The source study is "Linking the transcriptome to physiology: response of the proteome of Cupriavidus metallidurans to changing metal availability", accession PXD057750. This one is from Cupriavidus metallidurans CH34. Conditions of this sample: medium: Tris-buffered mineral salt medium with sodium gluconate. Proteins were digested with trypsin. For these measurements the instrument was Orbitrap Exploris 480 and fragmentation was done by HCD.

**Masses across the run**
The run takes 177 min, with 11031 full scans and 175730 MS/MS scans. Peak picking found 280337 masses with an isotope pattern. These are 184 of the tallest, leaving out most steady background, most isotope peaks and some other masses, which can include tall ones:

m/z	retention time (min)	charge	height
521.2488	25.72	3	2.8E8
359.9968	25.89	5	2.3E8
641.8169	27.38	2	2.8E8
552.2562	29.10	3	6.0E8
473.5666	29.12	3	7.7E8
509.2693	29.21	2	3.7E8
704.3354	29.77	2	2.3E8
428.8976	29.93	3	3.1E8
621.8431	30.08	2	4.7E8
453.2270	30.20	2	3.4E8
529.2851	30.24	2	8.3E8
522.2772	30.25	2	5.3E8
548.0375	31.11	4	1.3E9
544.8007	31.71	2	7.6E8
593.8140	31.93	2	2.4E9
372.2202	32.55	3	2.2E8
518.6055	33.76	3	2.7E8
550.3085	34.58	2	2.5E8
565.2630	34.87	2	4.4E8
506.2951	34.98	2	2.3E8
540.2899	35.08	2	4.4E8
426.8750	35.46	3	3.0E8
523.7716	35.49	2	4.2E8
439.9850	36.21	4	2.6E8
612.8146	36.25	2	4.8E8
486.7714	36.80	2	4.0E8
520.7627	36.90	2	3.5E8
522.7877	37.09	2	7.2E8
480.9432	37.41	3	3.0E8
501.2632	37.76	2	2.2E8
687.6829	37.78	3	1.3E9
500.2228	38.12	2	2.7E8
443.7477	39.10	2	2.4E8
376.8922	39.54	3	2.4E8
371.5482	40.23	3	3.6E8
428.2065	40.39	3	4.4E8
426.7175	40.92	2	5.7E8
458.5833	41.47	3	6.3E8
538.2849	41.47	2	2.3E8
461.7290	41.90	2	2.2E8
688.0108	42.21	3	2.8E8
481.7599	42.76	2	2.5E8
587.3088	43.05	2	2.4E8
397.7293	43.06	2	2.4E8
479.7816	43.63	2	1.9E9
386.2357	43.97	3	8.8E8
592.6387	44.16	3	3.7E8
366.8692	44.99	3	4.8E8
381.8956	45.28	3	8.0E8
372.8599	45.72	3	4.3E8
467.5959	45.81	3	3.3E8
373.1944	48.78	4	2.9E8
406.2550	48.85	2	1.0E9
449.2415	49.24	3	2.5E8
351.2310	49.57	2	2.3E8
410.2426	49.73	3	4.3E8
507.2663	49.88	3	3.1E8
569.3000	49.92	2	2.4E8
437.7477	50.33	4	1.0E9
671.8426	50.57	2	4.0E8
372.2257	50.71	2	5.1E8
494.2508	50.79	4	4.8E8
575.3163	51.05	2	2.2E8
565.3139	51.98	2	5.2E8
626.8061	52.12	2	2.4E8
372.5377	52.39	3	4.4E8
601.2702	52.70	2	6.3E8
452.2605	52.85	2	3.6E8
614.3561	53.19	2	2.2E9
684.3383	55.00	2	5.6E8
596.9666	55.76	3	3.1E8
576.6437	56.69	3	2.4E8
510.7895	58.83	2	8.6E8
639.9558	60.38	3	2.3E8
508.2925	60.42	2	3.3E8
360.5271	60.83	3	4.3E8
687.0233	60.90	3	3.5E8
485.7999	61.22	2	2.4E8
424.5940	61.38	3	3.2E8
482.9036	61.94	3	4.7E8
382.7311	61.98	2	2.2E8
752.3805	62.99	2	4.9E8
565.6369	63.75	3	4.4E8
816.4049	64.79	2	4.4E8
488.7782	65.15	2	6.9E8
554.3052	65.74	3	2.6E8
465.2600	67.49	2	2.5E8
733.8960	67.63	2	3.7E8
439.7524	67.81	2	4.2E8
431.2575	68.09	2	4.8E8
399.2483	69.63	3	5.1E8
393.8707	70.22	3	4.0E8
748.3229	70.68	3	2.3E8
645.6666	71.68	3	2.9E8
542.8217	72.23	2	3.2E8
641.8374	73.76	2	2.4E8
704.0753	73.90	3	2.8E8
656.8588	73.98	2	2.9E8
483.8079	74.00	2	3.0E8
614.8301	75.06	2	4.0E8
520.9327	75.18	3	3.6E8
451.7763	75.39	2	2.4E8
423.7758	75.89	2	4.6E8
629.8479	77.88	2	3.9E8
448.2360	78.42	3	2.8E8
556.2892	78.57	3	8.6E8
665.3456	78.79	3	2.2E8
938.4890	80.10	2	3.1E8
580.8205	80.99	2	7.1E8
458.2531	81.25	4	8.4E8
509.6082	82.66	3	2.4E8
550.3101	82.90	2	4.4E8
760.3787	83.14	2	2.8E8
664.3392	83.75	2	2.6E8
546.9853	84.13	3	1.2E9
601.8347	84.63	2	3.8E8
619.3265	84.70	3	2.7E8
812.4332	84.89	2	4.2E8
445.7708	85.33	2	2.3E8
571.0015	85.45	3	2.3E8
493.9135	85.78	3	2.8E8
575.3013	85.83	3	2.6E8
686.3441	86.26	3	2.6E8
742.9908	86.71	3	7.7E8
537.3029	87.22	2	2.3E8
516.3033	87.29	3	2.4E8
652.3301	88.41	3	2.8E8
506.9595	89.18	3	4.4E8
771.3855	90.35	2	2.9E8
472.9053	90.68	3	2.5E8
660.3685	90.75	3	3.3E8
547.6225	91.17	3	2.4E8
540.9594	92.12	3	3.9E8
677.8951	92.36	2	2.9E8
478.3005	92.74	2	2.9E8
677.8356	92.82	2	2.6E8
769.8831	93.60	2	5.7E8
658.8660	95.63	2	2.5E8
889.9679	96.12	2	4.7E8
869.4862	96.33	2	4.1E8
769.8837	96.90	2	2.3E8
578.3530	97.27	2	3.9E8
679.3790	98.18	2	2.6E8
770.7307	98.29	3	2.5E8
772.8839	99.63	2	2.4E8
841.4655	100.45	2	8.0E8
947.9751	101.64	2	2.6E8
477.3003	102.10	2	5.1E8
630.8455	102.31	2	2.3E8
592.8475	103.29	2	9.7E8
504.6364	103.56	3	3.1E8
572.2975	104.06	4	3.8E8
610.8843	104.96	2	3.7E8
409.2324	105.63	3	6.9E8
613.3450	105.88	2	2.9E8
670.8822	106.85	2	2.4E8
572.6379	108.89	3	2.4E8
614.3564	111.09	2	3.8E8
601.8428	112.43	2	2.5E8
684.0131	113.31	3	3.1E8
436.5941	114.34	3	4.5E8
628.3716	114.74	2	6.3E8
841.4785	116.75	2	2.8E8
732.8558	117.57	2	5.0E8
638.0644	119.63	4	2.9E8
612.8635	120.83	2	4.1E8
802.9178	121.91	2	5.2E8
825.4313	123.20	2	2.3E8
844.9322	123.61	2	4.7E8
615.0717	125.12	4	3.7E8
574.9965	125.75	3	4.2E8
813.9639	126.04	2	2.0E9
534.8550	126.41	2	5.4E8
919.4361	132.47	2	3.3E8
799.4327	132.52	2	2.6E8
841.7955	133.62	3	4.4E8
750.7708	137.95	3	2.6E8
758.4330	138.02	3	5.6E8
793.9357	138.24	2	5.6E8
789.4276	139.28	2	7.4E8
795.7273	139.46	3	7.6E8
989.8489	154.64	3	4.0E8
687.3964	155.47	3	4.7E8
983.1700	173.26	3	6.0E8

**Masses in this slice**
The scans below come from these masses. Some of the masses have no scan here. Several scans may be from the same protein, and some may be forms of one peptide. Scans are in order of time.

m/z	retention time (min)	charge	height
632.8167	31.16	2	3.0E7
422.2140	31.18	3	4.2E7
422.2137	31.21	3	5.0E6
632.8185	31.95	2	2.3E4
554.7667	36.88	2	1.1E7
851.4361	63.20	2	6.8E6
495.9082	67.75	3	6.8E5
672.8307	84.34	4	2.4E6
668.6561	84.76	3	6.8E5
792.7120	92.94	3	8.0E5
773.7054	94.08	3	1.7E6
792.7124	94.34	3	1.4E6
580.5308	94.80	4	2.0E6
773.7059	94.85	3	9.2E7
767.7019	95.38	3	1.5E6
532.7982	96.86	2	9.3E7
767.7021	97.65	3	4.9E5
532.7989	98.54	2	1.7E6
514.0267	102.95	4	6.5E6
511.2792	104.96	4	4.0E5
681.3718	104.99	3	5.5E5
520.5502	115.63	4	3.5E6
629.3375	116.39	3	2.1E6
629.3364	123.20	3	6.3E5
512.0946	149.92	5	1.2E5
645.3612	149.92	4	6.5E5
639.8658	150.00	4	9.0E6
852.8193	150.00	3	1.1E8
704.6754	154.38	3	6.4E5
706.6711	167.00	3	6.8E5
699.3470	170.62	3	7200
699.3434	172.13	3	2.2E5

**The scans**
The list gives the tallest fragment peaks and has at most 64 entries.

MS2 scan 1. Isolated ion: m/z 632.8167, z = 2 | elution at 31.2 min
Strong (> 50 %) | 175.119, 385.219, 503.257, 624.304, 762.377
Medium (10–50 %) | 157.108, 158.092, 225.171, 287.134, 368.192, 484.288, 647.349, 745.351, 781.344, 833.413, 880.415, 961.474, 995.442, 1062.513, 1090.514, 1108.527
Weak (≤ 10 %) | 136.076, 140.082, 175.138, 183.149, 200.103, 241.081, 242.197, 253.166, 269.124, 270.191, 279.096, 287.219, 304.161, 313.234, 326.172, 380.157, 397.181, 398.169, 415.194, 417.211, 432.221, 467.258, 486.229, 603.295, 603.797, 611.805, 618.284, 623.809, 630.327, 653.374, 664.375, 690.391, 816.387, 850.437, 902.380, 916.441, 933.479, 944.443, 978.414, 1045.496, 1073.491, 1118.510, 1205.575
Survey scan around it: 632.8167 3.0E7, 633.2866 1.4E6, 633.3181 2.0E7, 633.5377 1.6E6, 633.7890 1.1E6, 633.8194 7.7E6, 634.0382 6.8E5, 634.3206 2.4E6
Marked peaks: y1 +R = 175.119; y2 +E = 304.161; y3 +Q = 432.221; y4 +A = 503.257; y5 +D = 618.284; y6 +Y = 781.344; y7 +V = 880.415; y8 +D = 995.442; y9 +L = 1108.527; b2 +RL = 270.191; b3 +D = 385.219; b4 +V = 484.288; b5 +Y = 647.349; b6 +D = 762.377; b7 +A = 833.413; b7²⁺ = 417.211; b8 +Q = 961.474; b9 +E = 1090.514; y1-H2O = 157.108; y1-NH3 = 158.092; y2-NH3 = 287.134; y3-NH3 = 415.194; y4-NH3 = 486.229; y8-NH3 = 978.414; b2-NH3 = 253.166; b3-NH3 = 368.192; b4-NH3 = 467.258; b5-NH3 = 630.327; b6-NH3 = 745.351; b7-NH3 = 816.387; b8-NH3 = 944.443; b9-NH3 = 1073.491; a2 = 242.197; a8 = 933.479; a9 = 1062.513; precursor-H2O²⁺ = 623.809; precursor-NH3²⁺ = 624.304; internal AQ = 200.103; internal YD = 279.096; imm Y = 136.076
Putative peptide: RLDVYDAQER, probability 99%
Protein: 2-ketoacid reductase (ycdW, Q1LS72)

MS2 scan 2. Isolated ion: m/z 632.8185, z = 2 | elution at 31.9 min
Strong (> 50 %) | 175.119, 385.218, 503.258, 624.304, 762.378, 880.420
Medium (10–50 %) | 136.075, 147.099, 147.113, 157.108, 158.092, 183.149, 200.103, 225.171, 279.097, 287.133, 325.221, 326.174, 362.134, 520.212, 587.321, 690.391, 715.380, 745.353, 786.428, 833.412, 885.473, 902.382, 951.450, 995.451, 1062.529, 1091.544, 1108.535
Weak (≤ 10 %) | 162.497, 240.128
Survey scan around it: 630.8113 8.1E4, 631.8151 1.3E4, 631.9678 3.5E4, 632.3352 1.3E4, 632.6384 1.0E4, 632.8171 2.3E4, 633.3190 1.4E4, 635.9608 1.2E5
The same precursor as scan 1. Shared peaks include that scan's b3, b6, b7, y1, y4, y7, y8 and y9.
Marked peaks: y1 +R = 175.119; y4 +AQE = 503.258; y7 +VYD = 880.420; y8 +D = 995.451; y9 +L = 1108.535; b3 +RLD = 385.218; b6 +VYD = 762.378; b7 +A = 833.412; y1-H2O = 157.108; y1-NH3 = 158.092; y2-NH3 = 287.133; b6-NH3 = 745.353; precursor-NH3²⁺ = 624.304; internal AQ = 200.103; internal YD = 279.097; imm Y = 136.075
Putative peptide: RLDVYDAQER, probability 99%
Protein: 2-ketoacid reductase (ycdW, Q1LS72)

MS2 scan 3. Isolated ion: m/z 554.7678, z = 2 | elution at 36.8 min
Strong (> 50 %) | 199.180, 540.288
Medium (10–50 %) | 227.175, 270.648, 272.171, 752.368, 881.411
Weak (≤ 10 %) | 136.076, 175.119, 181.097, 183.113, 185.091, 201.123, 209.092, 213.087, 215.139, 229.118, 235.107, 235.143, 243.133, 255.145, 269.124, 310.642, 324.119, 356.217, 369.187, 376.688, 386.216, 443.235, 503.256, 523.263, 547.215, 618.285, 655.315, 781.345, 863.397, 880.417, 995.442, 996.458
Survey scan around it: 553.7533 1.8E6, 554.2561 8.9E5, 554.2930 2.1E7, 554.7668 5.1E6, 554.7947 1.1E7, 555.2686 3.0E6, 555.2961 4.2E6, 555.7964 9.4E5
Relative to scan 1, this peptide measures about 156.10 Da lighter. The peaks in common include scan 1's y1, y4, y5, y6, y7 and y8. Moved by the same mass: that scan's b3 to 229.118 (b2 here).
Marked peaks: y1 +R = 175.119; y4 +AQE = 503.256; y5 +D = 618.285; y6 +Y = 781.345; y7 +V = 880.417; y8 +D = 995.442; b2 +LD = 229.118; y7-NH3 = 863.397; a2 = 201.123; imm Y = 136.076
Putative peptide: LDVYDAQER, probability 90%
Protein: 2-ketoacid reductase (ycdW, Q1LS72)
Probable co-eluting peptide: LIEPDPGNPR/2 at m/z 554.29, with b2 = 227.175; y2 = 272.171; b3 = 356.217; y3 = 386.216; y4 = 443.235; y5 = 540.288; y6 = 655.315; y7 = 752.368; y8 = 881.411

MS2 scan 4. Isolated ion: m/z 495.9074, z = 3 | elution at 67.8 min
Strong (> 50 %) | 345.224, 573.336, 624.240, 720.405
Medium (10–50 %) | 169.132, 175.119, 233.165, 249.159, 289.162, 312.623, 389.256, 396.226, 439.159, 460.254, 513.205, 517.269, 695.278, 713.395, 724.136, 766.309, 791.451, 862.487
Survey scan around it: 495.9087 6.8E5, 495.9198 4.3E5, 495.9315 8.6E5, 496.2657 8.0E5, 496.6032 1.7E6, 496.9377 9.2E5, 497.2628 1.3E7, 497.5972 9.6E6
Marked peaks: y1 +R = 175.119; y3 +GL = 345.224; y4 +D = 460.254; y5 +L = 573.336; y6 +F = 720.405; y7 +A = 791.451; y7²⁺ = 396.226; y8 +A = 862.487; b4 = 439.159; b6 +GQ = 624.240; b6²⁺ = 312.623; b7 +A = 695.278; b8 +A = 766.309
Putative peptide: HGEDGQAAFLDGLR, probability 99%
Protein: 2-ketoacid reductase (ycdW, Q1LS72)

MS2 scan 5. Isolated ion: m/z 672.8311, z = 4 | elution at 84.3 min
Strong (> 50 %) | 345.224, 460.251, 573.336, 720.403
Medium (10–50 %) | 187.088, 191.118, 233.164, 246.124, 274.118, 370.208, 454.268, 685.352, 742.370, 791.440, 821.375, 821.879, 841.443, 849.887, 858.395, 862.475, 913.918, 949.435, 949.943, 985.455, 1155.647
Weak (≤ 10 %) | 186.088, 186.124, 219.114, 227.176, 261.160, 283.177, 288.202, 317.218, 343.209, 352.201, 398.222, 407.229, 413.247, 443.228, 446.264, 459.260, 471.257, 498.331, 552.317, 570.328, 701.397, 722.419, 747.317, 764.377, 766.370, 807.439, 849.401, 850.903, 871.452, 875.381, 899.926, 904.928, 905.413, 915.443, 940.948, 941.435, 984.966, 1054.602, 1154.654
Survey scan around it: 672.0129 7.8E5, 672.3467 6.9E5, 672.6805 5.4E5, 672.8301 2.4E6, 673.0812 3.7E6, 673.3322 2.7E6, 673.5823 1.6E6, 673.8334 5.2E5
Marked peaks: y2 +LR = 288.202; y3 +G = 345.224; y4 +D = 460.251; y5 +L = 573.336; y6 +F = 720.403; y7 +A = 791.440; y8 +A = 862.475; b3 +SPK(cam) = 370.208; b4 +T = 471.257; b5 +V = 570.328; b6 +D = 685.352; b7 +G = 742.370; b8 +V = 841.443; b15²⁺ = 821.375; b16²⁺ +G = 849.887; b17²⁺ +Q = 913.918; b18²⁺ +A = 949.435; y4-NH3 = 443.228; b3-H2O = 352.201; b5-H2O = 552.317; b17-NH3²⁺ = 905.413; internal GQ = 186.088; internal AF-CO = 191.118; internal AF = 219.114; internal FL-CO = 233.164; internal FL = 261.160; internal PK(cam) = 283.177; b15²⁺ M+1 = 821.879; b18²⁺ M+1 = 949.943
Putative peptide: SPK(cam)TVDGVQSFHGEDGQAAFLDGLR, probability 40%; alternatively (cam)-SPKTVDGVQSFHGEDGQAAFLDGLR, probability 35%; alternatively none of these, probability 25%
Protein: 2-ketoacid reductase (ycdW, Q1LS72), if the peptide is right

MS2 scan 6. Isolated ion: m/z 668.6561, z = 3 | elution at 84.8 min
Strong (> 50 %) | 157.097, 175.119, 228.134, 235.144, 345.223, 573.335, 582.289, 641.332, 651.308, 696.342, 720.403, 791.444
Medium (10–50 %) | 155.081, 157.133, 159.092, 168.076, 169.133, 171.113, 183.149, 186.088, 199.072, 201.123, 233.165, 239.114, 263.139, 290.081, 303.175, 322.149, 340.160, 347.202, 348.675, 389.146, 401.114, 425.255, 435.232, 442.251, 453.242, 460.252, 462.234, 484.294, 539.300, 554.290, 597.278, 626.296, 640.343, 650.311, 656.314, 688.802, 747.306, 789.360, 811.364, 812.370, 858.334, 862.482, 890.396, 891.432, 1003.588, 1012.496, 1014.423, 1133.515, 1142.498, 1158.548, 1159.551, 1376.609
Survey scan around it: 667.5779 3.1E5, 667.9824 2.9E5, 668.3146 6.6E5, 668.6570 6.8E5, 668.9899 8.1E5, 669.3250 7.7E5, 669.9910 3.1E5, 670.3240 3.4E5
Against scan 4, this peptide measures about 518.25 Da heavier. The peaks in common include that scan's y1, y3, y4, y5, y6, y7 and y8. Shifted by that mass: that scan's b6 to 1142.498 (b11 here).
Marked peaks: y1 +R = 175.119; y3 +GL = 345.223; y4 +D = 460.252; y5 +L = 573.335; y6 +F = 720.403; y7 +A = 791.444; y8 +A = 862.482; b2 +GV = 157.097; b6 = 656.314; b10 = 1014.423; b11 +Q = 1142.498; internal VQSF = 462.234
Putative peptide: GVQSFHGEDGQAAFLDGLR, probability 99%
Protein: 2-ketoacid reductase (ycdW, Q1LS72)

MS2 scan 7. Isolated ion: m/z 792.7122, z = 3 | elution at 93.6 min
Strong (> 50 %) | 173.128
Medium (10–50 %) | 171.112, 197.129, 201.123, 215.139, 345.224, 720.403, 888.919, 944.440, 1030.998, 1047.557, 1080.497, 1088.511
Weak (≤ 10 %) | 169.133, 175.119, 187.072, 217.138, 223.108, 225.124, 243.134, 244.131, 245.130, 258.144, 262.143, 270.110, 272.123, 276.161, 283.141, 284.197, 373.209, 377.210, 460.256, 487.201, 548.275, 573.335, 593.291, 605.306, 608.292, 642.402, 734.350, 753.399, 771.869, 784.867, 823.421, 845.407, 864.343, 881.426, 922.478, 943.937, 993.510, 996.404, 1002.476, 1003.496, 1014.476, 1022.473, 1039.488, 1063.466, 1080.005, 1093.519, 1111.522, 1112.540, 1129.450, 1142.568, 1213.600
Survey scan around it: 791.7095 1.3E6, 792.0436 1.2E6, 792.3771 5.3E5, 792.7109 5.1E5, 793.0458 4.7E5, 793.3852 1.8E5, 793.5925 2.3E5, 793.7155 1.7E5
Relative to scan 6, the neutral mass is about 372.17 Da heavier. Shared peaks include that scan's y1, y3, y4, y5 and y6.
Marked peaks: y1 +R = 175.119; y3 +GL = 345.224; y4 +D = 460.256; y5 +L = 573.335; y6 +F = 720.403; y10 = 1047.557; y14²⁺ = 771.869; y15²⁺ +F = 845.407; y16²⁺ +S = 888.919; y18²⁺ +VQ = 1002.476; y19²⁺ +G = 1030.998; y20²⁺ +D = 1088.511; b2 +TV = 201.123; y17-H2O²⁺ = 943.937; y17-NH3²⁺ = 944.440; y19-NH3²⁺ = 1022.473; y20-NH3²⁺ = 1080.005; a2 = 173.128; internal GL = 171.112; internal GE = 187.072; internal VDG = 272.123
Putative peptide: TVDGVQSFH(cam)GEDGQAAFLDGLR, probability 55%; alternatively TVDGVQSFHGED(cam)GQAAFLDGLR, probability 10%; alternatively TVDGVQSFHGE(cam)DGQAAFLDGLR, probability 10%; alternatively none of these, probability 25%
Protein: 2-ketoacid reductase (ycdW, Q1LS72), if the peptide is right

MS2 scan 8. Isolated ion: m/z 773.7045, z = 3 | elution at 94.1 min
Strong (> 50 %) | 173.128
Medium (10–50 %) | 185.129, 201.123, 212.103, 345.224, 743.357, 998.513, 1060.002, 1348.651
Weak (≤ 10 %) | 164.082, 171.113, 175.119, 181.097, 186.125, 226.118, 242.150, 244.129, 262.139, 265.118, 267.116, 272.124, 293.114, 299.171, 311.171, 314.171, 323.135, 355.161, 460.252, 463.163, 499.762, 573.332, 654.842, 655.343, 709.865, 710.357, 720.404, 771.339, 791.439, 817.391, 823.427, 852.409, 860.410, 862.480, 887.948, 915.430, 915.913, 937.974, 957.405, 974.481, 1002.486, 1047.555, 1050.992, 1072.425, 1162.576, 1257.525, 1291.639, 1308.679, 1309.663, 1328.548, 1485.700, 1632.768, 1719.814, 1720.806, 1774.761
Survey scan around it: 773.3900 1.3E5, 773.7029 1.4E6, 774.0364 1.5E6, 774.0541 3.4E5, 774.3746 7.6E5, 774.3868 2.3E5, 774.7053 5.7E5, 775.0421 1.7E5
Against scan 6, this peptide measures about 315.15 Da heavier. Shared peaks include that scan's y1, y3, y4, y5, y6, y7 and y8.
Marked peaks: y1 +R = 175.119; y3 +GL = 345.224; y4 +D = 460.252; y5 +L = 573.332; y6 +F = 720.404; y7 +A = 791.439; y8 +A = 862.480; y10 +GQ = 1047.555; y11 +D = 1162.576; y12 +E = 1291.639; y13 +G = 1348.651; y14 +H = 1485.700; y14²⁺ = 743.357; y15 +F = 1632.768; y16 +S = 1719.814; y16²⁺ = 860.410; y19²⁺ +GVQ = 1002.486; y20²⁺ +D = 1060.002; b2 +TV = 201.123; y17-H2O²⁺ = 915.430; y17-NH3²⁺ = 915.913; y20-H2O²⁺ = 1050.992; b4-H2O = 355.161; a2 = 173.128; internal GL = 171.113; internal VDG = 272.124; y16 M+1 = 1720.806
Putative peptide: TVDGVQSFHGEDGQAAFLDGLR, probability 99%
Protein: 2-ketoacid reductase (ycdW, Q1LS72)

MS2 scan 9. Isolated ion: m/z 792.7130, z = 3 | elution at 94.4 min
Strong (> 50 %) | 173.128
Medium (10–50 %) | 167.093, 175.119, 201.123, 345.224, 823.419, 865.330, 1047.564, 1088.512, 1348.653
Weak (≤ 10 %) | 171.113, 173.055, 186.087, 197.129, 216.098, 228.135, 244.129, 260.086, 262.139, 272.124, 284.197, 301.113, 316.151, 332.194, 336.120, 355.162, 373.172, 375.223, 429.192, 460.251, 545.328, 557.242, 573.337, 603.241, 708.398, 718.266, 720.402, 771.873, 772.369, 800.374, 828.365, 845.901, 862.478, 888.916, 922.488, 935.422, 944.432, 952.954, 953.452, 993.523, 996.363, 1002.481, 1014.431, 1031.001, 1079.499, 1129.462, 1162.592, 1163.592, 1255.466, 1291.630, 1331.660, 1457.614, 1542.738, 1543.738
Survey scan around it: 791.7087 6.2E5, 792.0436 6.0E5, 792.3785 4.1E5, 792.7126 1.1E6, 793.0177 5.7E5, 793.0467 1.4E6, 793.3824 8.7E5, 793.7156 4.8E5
Relative to scan 8, this peptide measures about 57.03 Da heavier. The peaks in common include that scan's y4, y5, y6, y8, y10, y11, y12 and y13. Moved by the same mass, divided by the ion's charge: that scan's y14 to 1542.738, y14²⁺ to 771.873, y16²⁺ to 888.916, y19²⁺ to 1031.001, y20²⁺ to 1088.512.
Marked peaks: y1 +R = 175.119; y3 +GL = 345.224; y4 +D = 460.251; y5 +L = 573.337; y6 +F = 720.402; y8 +AA = 862.478; y10 +GQ = 1047.564; y11 +D = 1162.592; y12 +E = 1291.630; y13 +G = 1348.653; y14 +H(cam) = 1542.738; y14²⁺ = 771.873; y16²⁺ +SF = 888.916; y17²⁺ +Q = 952.954; y18²⁺ +V = 1002.481; y19²⁺ +G = 1031.001; y20²⁺ +D = 1088.512; b2 +TV = 201.123; b3 +D = 316.151; b4 +G = 373.172; y17-NH3²⁺ = 944.432; y20-H2O²⁺ = 1079.499; b4-H2O = 355.162; a2 = 173.128; internal GL = 171.113; internal DG = 173.055; internal GQ = 186.087; internal QS = 216.098; internal VQ = 228.135; internal VDG = 272.124; internal DGQ = 301.113; internal SFH(cam) = 429.192; y14²⁺ M+1 = 772.369; y17²⁺ M+1 = 953.452; y11 M+1 = 1163.592; y14 M+1 = 1543.738
Putative peptide: TVDGVQSFH(cam)GEDGQAAFLDGLR, probability 90%
Protein: 2-ketoacid reductase (ycdW, Q1LS72)

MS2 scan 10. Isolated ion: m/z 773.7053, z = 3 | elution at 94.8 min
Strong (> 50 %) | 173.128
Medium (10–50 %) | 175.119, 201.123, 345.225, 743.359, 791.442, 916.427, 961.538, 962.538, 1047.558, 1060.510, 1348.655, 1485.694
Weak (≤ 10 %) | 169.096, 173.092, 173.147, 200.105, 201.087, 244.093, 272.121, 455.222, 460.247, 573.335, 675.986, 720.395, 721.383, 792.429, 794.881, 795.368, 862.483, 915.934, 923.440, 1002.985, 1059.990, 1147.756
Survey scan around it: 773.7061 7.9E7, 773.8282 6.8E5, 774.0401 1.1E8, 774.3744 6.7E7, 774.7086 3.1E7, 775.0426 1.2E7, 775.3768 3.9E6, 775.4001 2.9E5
The same precursor as scan 8. The peaks in common include scan 8's y6, y7, y8, y10, y13, y14, y14²⁺ and y20²⁺.
Marked peaks: y1 +R = 175.119; y3 +GL = 345.225; y4 +D = 460.247; y5 +L = 573.335; y6 +F = 720.395; y7 +A = 791.442; y8 +A = 862.483; y10 +GQ = 1047.558; y13 +GED = 1348.655; y14 +H = 1485.694; y14²⁺ = 743.359; y20²⁺ = 1059.990; b2 +TV = 201.123; y17-NH3²⁺ = 915.934; a2 = 173.128
Putative peptide: TVDGVQSFHGEDGQAAFLDGLR, probability 99%
Protein: 2-ketoacid reductase (ycdW, Q1LS72)

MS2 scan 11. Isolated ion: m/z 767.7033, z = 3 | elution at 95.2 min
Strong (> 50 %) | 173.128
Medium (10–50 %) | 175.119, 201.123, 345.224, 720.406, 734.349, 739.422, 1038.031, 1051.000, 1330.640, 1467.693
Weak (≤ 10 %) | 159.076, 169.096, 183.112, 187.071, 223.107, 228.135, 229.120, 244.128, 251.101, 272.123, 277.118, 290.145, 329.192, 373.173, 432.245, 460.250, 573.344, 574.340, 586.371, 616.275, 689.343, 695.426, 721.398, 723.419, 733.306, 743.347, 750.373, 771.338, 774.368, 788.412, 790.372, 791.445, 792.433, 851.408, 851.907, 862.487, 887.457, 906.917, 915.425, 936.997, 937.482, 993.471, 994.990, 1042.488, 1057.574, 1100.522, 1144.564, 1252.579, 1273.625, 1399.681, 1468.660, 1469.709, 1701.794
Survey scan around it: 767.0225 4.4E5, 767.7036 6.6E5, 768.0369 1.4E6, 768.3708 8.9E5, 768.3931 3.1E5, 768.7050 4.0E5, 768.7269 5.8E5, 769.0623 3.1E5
Compared with scan 8, the neutral mass is about 18.00 Da lighter. The peaks in common include that scan's b2, y1, y3, y4, y5, y6, y7 and y8. Shifted by that mass, divided by the ion's charge: that scan's y11 to 1144.564, y12 to 1273.625, y13 to 1330.640, y14 to 1467.693, y14²⁺ to 734.349.
Marked peaks: y1 +R = 175.119; y3 +GL = 345.224; y4 +D = 460.250; y5 +L = 573.344; y6 +F = 720.406; y7 +A = 791.445; y8 +A = 862.487; y11 +D(-h2o)GQ = 1144.564; y12 +E = 1273.625; y13 +G = 1330.640; y14 +H = 1467.693; y14²⁺ = 734.349; y16 +SF = 1701.794; y16²⁺ = 851.408; y17²⁺ +Q = 915.425; y19²⁺ +GV = 993.471; y20²⁺ +D = 1051.000; y21²⁺ +V = 1100.522; b2 +TV = 201.123; b4 +DG = 373.173; y17-NH3²⁺ = 906.917; y20-NH3²⁺ = 1042.488; b2-H2O = 183.112; a2 = 173.128; internal GE-CO = 159.076; internal GE = 187.071; internal VQ = 228.135; internal LD = 229.120; internal VDG = 272.123; y16²⁺ M+1 = 851.907
Putative peptide: TVDGVQSFHGED(-h2o)GQAAFLDGLR, probability 80%; alternatively TVDGVQSFHGE(-h2o)DGQAAFLDGLR, probability 5%; alternatively none of these, probability 15%
Protein: 2-ketoacid reductase (ycdW, Q1LS72)

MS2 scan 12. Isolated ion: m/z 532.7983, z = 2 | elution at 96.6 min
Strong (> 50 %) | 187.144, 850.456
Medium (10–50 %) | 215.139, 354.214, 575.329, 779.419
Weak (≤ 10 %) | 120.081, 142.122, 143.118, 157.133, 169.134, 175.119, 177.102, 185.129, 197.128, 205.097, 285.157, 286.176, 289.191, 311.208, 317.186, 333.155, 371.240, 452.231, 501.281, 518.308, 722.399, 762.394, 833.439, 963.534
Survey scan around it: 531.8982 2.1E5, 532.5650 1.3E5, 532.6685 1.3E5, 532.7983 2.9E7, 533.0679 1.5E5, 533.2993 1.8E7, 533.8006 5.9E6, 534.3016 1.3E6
Marked peaks: y1 +R = 175.119; y3 +PV = 371.240; y4 +F = 518.308; y5 +G = 575.329; y6 +F = 722.399; y7 +G = 779.419; y8 +A = 850.456; y9 +L = 963.534; b2 +TL = 215.139; b3 +A = 286.176; y3-NH3 = 354.214; y4-NH3 = 501.281; y7-NH3 = 762.394; b2-H2O = 197.128; a2 = 187.144; internal LA-CO = 157.133; internal GF-CO = 177.102; internal LA = 185.129; internal GF = 205.097; internal AGFG = 333.155; imm F = 120.081
Putative peptide: TLAGFGFPVR, probability 99%
Protein: 2-ketoacid reductase (ycdW, Q1LS72)

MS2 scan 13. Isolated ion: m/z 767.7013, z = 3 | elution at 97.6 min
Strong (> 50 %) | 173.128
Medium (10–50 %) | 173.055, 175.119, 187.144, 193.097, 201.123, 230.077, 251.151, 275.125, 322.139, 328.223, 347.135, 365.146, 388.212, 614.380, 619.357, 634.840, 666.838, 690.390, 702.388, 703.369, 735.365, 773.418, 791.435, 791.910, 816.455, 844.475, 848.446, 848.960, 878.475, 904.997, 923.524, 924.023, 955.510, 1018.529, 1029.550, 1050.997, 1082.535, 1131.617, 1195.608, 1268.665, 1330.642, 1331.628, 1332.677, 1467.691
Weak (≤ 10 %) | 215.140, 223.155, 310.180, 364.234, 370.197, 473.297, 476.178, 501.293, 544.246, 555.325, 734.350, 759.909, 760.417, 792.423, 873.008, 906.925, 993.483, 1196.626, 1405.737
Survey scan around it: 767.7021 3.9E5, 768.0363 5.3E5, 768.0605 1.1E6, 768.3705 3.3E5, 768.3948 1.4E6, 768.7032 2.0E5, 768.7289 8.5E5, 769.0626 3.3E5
Marked peaks: y1 +R = 175.119; y5 = 555.325; y6 +F = 702.388; y7 +A = 773.418; y8 +A = 844.475; y10 +GQ = 1029.550; y13 +GED = 1330.642; y14 +H = 1467.691; y14²⁺ = 734.350; y19²⁺ = 993.483; y20²⁺ +D = 1050.997; b2 +TV = 201.123; y9-NH3 = 955.510; y17-NH3²⁺ = 906.925; a2 = 173.128
Putative peptide: TVDGVQSFHGEDGQAAFLD(-h2o)GLR, probability 35%; alternatively none of these, probability 65%
Protein: 2-ketoacid reductase (ycdW, Q1LS72), if the peptide is right

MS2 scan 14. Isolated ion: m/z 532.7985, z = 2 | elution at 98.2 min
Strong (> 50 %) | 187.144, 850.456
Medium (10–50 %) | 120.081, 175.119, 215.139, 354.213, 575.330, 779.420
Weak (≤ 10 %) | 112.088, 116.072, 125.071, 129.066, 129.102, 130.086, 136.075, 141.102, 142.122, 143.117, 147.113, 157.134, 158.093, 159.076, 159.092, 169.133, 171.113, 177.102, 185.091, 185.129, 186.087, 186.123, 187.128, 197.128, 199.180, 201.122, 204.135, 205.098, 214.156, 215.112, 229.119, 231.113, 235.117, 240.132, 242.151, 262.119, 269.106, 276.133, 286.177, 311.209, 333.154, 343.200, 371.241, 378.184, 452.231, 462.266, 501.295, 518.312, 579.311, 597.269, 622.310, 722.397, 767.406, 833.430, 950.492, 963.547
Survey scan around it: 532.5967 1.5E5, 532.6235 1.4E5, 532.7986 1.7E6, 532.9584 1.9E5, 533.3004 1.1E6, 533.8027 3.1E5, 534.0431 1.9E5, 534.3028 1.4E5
Same precursor as scan 12, but 2 min later. Recurring here: that scan's y1, y3, y4, y5, y6, y7, y8 and y9.
Marked peaks: y1 +R = 175.119; y3 +PV = 371.241; y4 +F = 518.312; y5 +G = 575.330; y6 +F = 722.397; y7 +G = 779.420; y8 +A = 850.456; y9 +L = 963.547; b2 +TL = 215.139; b3 +A = 286.177; b4 +G = 343.200; y1-NH3 = 158.093; y3-NH3 = 354.213; y8-NH3 = 833.430; b2-H2O = 197.128; a2 = 187.144; internal AG = 129.066; internal LA-CO = 157.134; internal GF-CO = 177.102; internal LA = 185.129; internal GF = 205.098; internal LAG = 242.151; internal GFG = 262.119; internal AGF = 276.133; internal AGFG = 333.154; imm R-NH3 = 112.088; imm F = 120.081
Putative peptide: TLAGFGFPVR, probability 99%
Protein: 2-ketoacid reductase (ycdW, Q1LS72)

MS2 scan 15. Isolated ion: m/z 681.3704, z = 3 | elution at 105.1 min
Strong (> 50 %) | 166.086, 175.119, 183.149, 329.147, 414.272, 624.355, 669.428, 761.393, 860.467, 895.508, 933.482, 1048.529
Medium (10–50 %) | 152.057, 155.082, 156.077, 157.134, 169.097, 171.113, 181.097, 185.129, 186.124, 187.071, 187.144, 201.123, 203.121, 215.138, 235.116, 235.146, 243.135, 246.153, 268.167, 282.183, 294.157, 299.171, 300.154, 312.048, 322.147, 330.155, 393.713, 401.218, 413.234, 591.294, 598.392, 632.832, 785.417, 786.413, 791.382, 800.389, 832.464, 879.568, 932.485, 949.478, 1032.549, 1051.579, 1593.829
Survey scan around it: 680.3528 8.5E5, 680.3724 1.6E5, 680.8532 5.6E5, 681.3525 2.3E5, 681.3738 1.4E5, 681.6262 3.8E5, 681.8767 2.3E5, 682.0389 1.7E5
Marked peaks: y1 +R = 175.119; y2 +A = 246.153; y6 = 624.355; y9 +GTL = 895.508; b5 = 591.294; b7 +IG = 761.393; b8 +V = 860.467; b10 +MG = 1048.529; a8 = 832.464
Putative peptide: RADFTIGVMGVGTLGAHIAR, probability 90%
Protein: 2-ketoacid reductase (ycdW, Q1LS72)

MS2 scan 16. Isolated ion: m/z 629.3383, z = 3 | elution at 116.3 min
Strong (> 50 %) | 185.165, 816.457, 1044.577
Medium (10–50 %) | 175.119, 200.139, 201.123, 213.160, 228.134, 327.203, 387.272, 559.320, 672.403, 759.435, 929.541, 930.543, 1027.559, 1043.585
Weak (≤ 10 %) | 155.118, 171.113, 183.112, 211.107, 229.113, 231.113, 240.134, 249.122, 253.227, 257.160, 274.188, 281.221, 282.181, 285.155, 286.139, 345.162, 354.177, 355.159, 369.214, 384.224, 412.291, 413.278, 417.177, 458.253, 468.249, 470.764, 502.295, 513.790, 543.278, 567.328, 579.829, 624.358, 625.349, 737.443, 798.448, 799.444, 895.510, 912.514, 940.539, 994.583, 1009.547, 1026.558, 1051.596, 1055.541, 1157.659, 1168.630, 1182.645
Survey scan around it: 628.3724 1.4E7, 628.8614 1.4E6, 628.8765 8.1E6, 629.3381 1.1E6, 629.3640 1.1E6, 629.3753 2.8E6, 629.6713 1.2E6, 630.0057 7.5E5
Against scan 15, the neutral mass is about 156.10 Da lighter. The peaks in common include scan 15's y1, y6 and y9.
Marked peaks: y1 +R = 175.119; y5 = 567.328; y6 +G = 624.358; y7 +L = 737.443; y9 +GT = 895.510; y10 +V = 994.583; y11 +G = 1051.596; y12 +M = 1182.645; b4-H2O = 417.177
Putative peptide: ADFTIGVMGVGTLGAHIAR, probability 90%
Protein: 2-ketoacid reductase (ycdW, Q1LS72)

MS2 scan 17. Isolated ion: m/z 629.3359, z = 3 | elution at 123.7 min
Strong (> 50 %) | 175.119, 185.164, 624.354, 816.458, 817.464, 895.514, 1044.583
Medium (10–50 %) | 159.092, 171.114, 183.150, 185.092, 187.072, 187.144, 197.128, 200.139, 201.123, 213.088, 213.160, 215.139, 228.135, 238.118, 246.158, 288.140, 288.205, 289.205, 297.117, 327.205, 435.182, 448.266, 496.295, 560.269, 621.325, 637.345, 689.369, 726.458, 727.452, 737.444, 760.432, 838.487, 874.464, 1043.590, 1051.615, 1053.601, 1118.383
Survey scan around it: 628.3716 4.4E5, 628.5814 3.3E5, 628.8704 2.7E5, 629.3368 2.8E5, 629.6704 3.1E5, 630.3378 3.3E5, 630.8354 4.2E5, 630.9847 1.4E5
The same precursor as scan 16, but 7 min later. The peaks in common include scan 16's y1, y6, y7, y9 and y11.
Marked peaks: y1 +R = 175.119; y2 +A = 246.158; y4 +HI = 496.295; y6 +GA = 624.354; y7 +L = 737.444; y8 +T = 838.487; y9 +G = 895.514; y9²⁺ = 448.266; y11 +GV = 1051.615; b2 +AD = 187.072; b4 +FT = 435.182; internal GVM = 288.140
Putative peptide: ADFTIGVMGVGTLGAHIAR, probability 99%
Protein: 2-ketoacid reductase (ycdW, Q1LS72)

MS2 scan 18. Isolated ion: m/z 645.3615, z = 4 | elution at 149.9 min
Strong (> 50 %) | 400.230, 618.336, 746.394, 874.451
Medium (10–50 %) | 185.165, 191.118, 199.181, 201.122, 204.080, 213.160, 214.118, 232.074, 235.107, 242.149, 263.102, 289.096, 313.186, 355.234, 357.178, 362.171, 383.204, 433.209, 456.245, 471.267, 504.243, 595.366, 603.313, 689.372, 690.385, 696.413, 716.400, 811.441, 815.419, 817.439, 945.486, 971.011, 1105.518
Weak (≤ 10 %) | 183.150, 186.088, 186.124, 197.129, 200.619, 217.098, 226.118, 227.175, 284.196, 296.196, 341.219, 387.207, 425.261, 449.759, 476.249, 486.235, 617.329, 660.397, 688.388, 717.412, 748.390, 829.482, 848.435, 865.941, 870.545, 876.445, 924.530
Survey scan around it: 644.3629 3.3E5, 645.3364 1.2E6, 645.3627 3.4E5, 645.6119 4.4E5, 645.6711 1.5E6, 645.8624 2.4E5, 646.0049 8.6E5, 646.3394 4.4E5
Marked peaks: y3 +LHR = 425.261; y5 +GL = 595.366; y6 +T = 696.413; y7 +D = 811.441; y8 +I = 924.530; y14²⁺ = 815.419; y15²⁺ +T = 865.941; y17²⁺ +PL = 971.011; b2 +VL = 213.160; a2 = 185.165
Putative peptide: VLVNVLPLTPETQDIIDTGLLHR with a sodium ion in place of a proton (+21.982 Da) (unlocalised), probability 40%; alternatively none of these, probability 60%
Protein: 2-ketoacid reductase (ycdW, Q1LS72), if the peptide is right

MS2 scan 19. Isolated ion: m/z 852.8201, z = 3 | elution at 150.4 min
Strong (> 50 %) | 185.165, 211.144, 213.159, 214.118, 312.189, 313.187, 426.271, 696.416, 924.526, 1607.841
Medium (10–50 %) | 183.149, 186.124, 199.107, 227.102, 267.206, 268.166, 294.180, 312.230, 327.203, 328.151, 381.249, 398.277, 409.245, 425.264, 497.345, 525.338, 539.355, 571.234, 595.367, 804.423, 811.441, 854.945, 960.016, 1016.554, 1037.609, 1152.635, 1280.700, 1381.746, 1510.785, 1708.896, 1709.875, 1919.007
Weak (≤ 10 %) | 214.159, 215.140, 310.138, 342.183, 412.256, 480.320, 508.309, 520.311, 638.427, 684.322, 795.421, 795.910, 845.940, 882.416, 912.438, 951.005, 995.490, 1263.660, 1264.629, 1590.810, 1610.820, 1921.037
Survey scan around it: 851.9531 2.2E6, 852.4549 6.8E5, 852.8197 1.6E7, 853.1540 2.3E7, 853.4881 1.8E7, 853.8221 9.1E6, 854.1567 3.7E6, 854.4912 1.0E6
Marked peaks: y3 +LHR = 425.264; y5 +GL = 595.367; y6 +T = 696.416; y7 +D = 811.441; y8 +I = 924.526; y9 +I = 1037.609; y10 +D = 1152.635; y11 +Q = 1280.700; y12 +T = 1381.746; y13 +E = 1510.785; y14 +P = 1607.841; y14²⁺ = 804.423; y15 +T = 1708.896; y15²⁺ = 854.945; y17 +PL = 1919.007; y17²⁺ = 960.016; y18²⁺ +L = 1016.554; b2 +VL = 213.159; b3 +V = 312.230; b4 +N = 426.271; b5 +V = 525.338; b6 +L = 638.427; y11-NH3 = 1263.660; y14-NH3 = 1590.810; y14-H2O²⁺ = 795.421; y14-NH3²⁺ = 795.910; y15-H2O²⁺ = 845.940; y17-H2O²⁺ = 951.005; b4-NH3 = 409.245; b5-NH3 = 508.309; a2 = 185.165; a4 = 398.277; a5 = 497.345; internal LP-CO = 183.149; internal VN-CO = 186.124; internal TP = 199.107; internal LP = 211.144; internal VN = 214.118; internal LT = 215.140; internal PE = 227.102; internal PLT-H2O = 294.180; internal TPE-H2O = 310.138; internal PLT = 312.189; internal VNV = 313.187; internal LVN = 327.203; internal TPE = 328.151; internal PETQD = 571.234; internal PETQDI = 684.322
Putative peptide: VLVNVLPLTPETQDIIDTGLLHR, probability 99%
Protein: 2-ketoacid reductase (ycdW, Q1LS72)

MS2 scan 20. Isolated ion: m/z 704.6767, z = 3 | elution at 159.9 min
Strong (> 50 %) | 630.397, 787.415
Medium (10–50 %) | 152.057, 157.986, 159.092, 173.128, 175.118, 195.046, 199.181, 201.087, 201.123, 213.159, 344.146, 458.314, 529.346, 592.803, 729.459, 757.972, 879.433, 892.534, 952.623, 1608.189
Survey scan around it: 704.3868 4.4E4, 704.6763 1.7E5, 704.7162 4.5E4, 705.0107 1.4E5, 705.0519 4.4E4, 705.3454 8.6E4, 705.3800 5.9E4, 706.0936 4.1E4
Marked peaks: y1 +R = 175.118; y4 +AVL = 458.314; y5 +A = 529.346; y6 +T = 630.397; y7 +V = 729.459; y8 +Y = 892.534; b3 +LDD = 344.146; a2 = 201.123; internal AE = 201.087; internal VL = 213.159
Putative peptide: LDDAGMAAQM(ox)AEYVTAAVLR, probability 60%; alternatively LDDAGM(ox)AAQMAEYVTAAVLR, probability 30%
Protein: 2-ketoacid reductase (ycdW, Q1LS72)

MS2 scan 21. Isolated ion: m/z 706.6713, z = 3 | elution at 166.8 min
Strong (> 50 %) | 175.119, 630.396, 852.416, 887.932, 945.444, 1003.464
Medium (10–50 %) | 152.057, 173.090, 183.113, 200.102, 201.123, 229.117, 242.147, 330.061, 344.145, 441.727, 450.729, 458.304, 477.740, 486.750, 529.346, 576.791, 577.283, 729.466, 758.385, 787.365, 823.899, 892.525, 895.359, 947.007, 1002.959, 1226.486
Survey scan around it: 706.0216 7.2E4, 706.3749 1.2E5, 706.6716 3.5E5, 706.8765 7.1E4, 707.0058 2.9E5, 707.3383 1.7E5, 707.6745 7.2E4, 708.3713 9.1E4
Marked peaks: y1 +R = 175.119; y4 +AVL = 458.304; y5 +A = 529.346; y6 +T = 630.396; y7 +V = 729.466; y8 +Y = 892.525; y14²⁺ = 758.385; y15²⁺ +M = 823.899; y16²⁺ +G = 852.416; y17²⁺ +A = 887.932; y18²⁺ +D = 945.444; y19²⁺ +D = 1002.959; b2 +LD = 229.117; b3 +D = 344.145; b12 = 1226.486; a2 = 201.123; internal TA = 173.090; internal AQ = 200.102; y19²⁺ M+1 = 1003.464
Putative peptide: LDDAGMAAQMAEYVTAAVLR and a sodium ion in place of a proton (+21.982 Da), position not fixed by the fragments, probability 90%
Protein: 2-ketoacid reductase (ycdW, Q1LS72)

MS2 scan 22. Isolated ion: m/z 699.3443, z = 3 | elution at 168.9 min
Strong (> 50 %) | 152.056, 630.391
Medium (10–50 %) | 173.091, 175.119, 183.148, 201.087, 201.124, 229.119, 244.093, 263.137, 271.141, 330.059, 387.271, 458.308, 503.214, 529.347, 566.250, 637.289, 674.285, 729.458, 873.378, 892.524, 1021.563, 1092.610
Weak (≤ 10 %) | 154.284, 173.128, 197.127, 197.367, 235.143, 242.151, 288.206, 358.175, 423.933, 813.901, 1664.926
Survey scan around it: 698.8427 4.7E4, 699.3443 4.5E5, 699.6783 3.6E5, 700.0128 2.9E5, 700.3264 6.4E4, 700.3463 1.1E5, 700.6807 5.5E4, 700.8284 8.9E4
Against scan 21, this peptide measures about 21.98 Da lighter. Shared peaks include that scan's b2, y1, y4, y5, y6, y7 and y8.
Marked peaks: y1 +R = 175.119; y2 +L = 288.206; y3 +V = 387.271; y4 +A = 458.308; y5 +A = 529.347; y6 +T = 630.391; y7 +V = 729.458; y8 +Y = 892.524; y9 +E = 1021.563; y10 +A = 1092.610; b2 +LD = 229.119; b7 = 674.285; b9 +AQ = 873.378; a2 = 201.124; internal TA = 173.091; internal AE = 201.087; internal AAV = 242.151; internal DAG = 244.093; internal AAQ = 271.141
Putative peptide: LDDAGMAAQMAEYVTAAVLR, probability 99%
Protein: 2-ketoacid reductase (ycdW, Q1LS72)

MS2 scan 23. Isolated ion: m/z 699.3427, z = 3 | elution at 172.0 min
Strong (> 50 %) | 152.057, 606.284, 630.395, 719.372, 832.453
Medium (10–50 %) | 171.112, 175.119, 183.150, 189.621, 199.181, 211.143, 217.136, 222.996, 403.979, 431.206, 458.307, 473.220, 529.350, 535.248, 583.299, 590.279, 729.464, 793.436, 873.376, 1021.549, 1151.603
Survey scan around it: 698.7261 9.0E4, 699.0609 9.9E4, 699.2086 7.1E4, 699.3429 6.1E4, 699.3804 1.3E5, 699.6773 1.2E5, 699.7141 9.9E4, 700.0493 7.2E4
Same precursor as scan 22, but 3 min later. Recurring here: that scan's b9, y1, y4, y5, y6, y7 and y9.
Marked peaks: y1 +R = 175.119; y4 +AVL = 458.307; y5 +A = 529.350; y6 +T = 630.395; y7 +V = 729.464; y9 +EY = 1021.549; b9 = 873.376
Putative peptide: LDDAGMAAQMAEYVTAAVLR, probability 90%
Protein: 2-ketoacid reductase (ycdW, Q1LS72)

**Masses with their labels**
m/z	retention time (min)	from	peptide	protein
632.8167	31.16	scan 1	RLDVYDAQER	ycdW
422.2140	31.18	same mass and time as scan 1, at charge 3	RLDVYDAQER	ycdW
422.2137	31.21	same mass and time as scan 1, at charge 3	RLDVYDAQER	ycdW
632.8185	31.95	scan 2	RLDVYDAQER	ycdW
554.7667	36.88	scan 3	LDVYDAQER	ycdW
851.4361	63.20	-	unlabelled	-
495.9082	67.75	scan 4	HGEDGQAAFLDGLR	ycdW
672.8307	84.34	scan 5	SPK(cam)TVDGVQSFHGEDGQAAFLDGLR (only a guess)	ycdW, if the peptide is right
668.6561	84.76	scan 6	GVQSFHGEDGQAAFLDGLR	ycdW
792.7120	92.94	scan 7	TVDGVQSFH(cam)GEDGQAAFLDGLR (uncertain)	ycdW, if the peptide is right
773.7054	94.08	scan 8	TVDGVQSFHGEDGQAAFLDGLR	ycdW
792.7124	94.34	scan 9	TVDGVQSFH(cam)GEDGQAAFLDGLR	ycdW
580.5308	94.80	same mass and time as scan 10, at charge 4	TVDGVQSFHGEDGQAAFLDGLR	ycdW
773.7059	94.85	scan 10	TVDGVQSFHGEDGQAAFLDGLR	ycdW
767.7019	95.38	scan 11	TVDGVQSFHGED(-h2o)GQAAFLDGLR (site uncertain)	ycdW
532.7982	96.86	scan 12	TLAGFGFPVR	ycdW
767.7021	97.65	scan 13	TVDGVQSFHGEDGQAAFLD(-h2o)GLR (only a guess)	ycdW, if the peptide is right
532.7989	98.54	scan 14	TLAGFGFPVR	ycdW
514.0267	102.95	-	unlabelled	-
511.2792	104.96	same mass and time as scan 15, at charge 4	RADFTIGVMGVGTLGAHIAR	ycdW
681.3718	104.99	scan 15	RADFTIGVMGVGTLGAHIAR	ycdW
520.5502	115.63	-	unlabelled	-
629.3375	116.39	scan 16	ADFTIGVMGVGTLGAHIAR	ycdW
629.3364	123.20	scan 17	ADFTIGVMGVGTLGAHIAR	ycdW
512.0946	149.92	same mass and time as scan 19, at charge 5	VLVNVLPLTPETQDIIDTGLLHR	ycdW
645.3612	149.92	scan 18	VLVNVLPLTPETQDIIDTGLLHR with a sodium ion in place of a proton (+21.982 Da); the site is not settled (only a guess)	ycdW, if the peptide is right
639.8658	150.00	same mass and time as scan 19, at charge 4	VLVNVLPLTPETQDIIDTGLLHR	ycdW
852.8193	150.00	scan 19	VLVNVLPLTPETQDIIDTGLLHR	ycdW
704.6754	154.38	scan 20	LDDAGMAAQM(ox)AEYVTAAVLR (site uncertain)	ycdW
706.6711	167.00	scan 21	LDDAGMAAQMAEYVTAAVLR with a sodium ion in place of a proton (+21.982 Da) (unlocalised)	ycdW
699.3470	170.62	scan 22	LDDAGMAAQMAEYVTAAVLR	ycdW
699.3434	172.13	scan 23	LDDAGMAAQMAEYVTAAVLR	ycdW

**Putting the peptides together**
- Scans 1, 2, 3, 4, 6, 8, 9, 10, 11, 12, 14, 15, 16, 17, 19, 20, 21, 22 and 23: 10 peptides of 2-ketoacid reductase (ycdW, Q1LS72). These scans cover residues 91-110, 114-123, 135-164 and 172-216 of its 313 residues. Scans 5, 7, 13 and 18 may belong here too.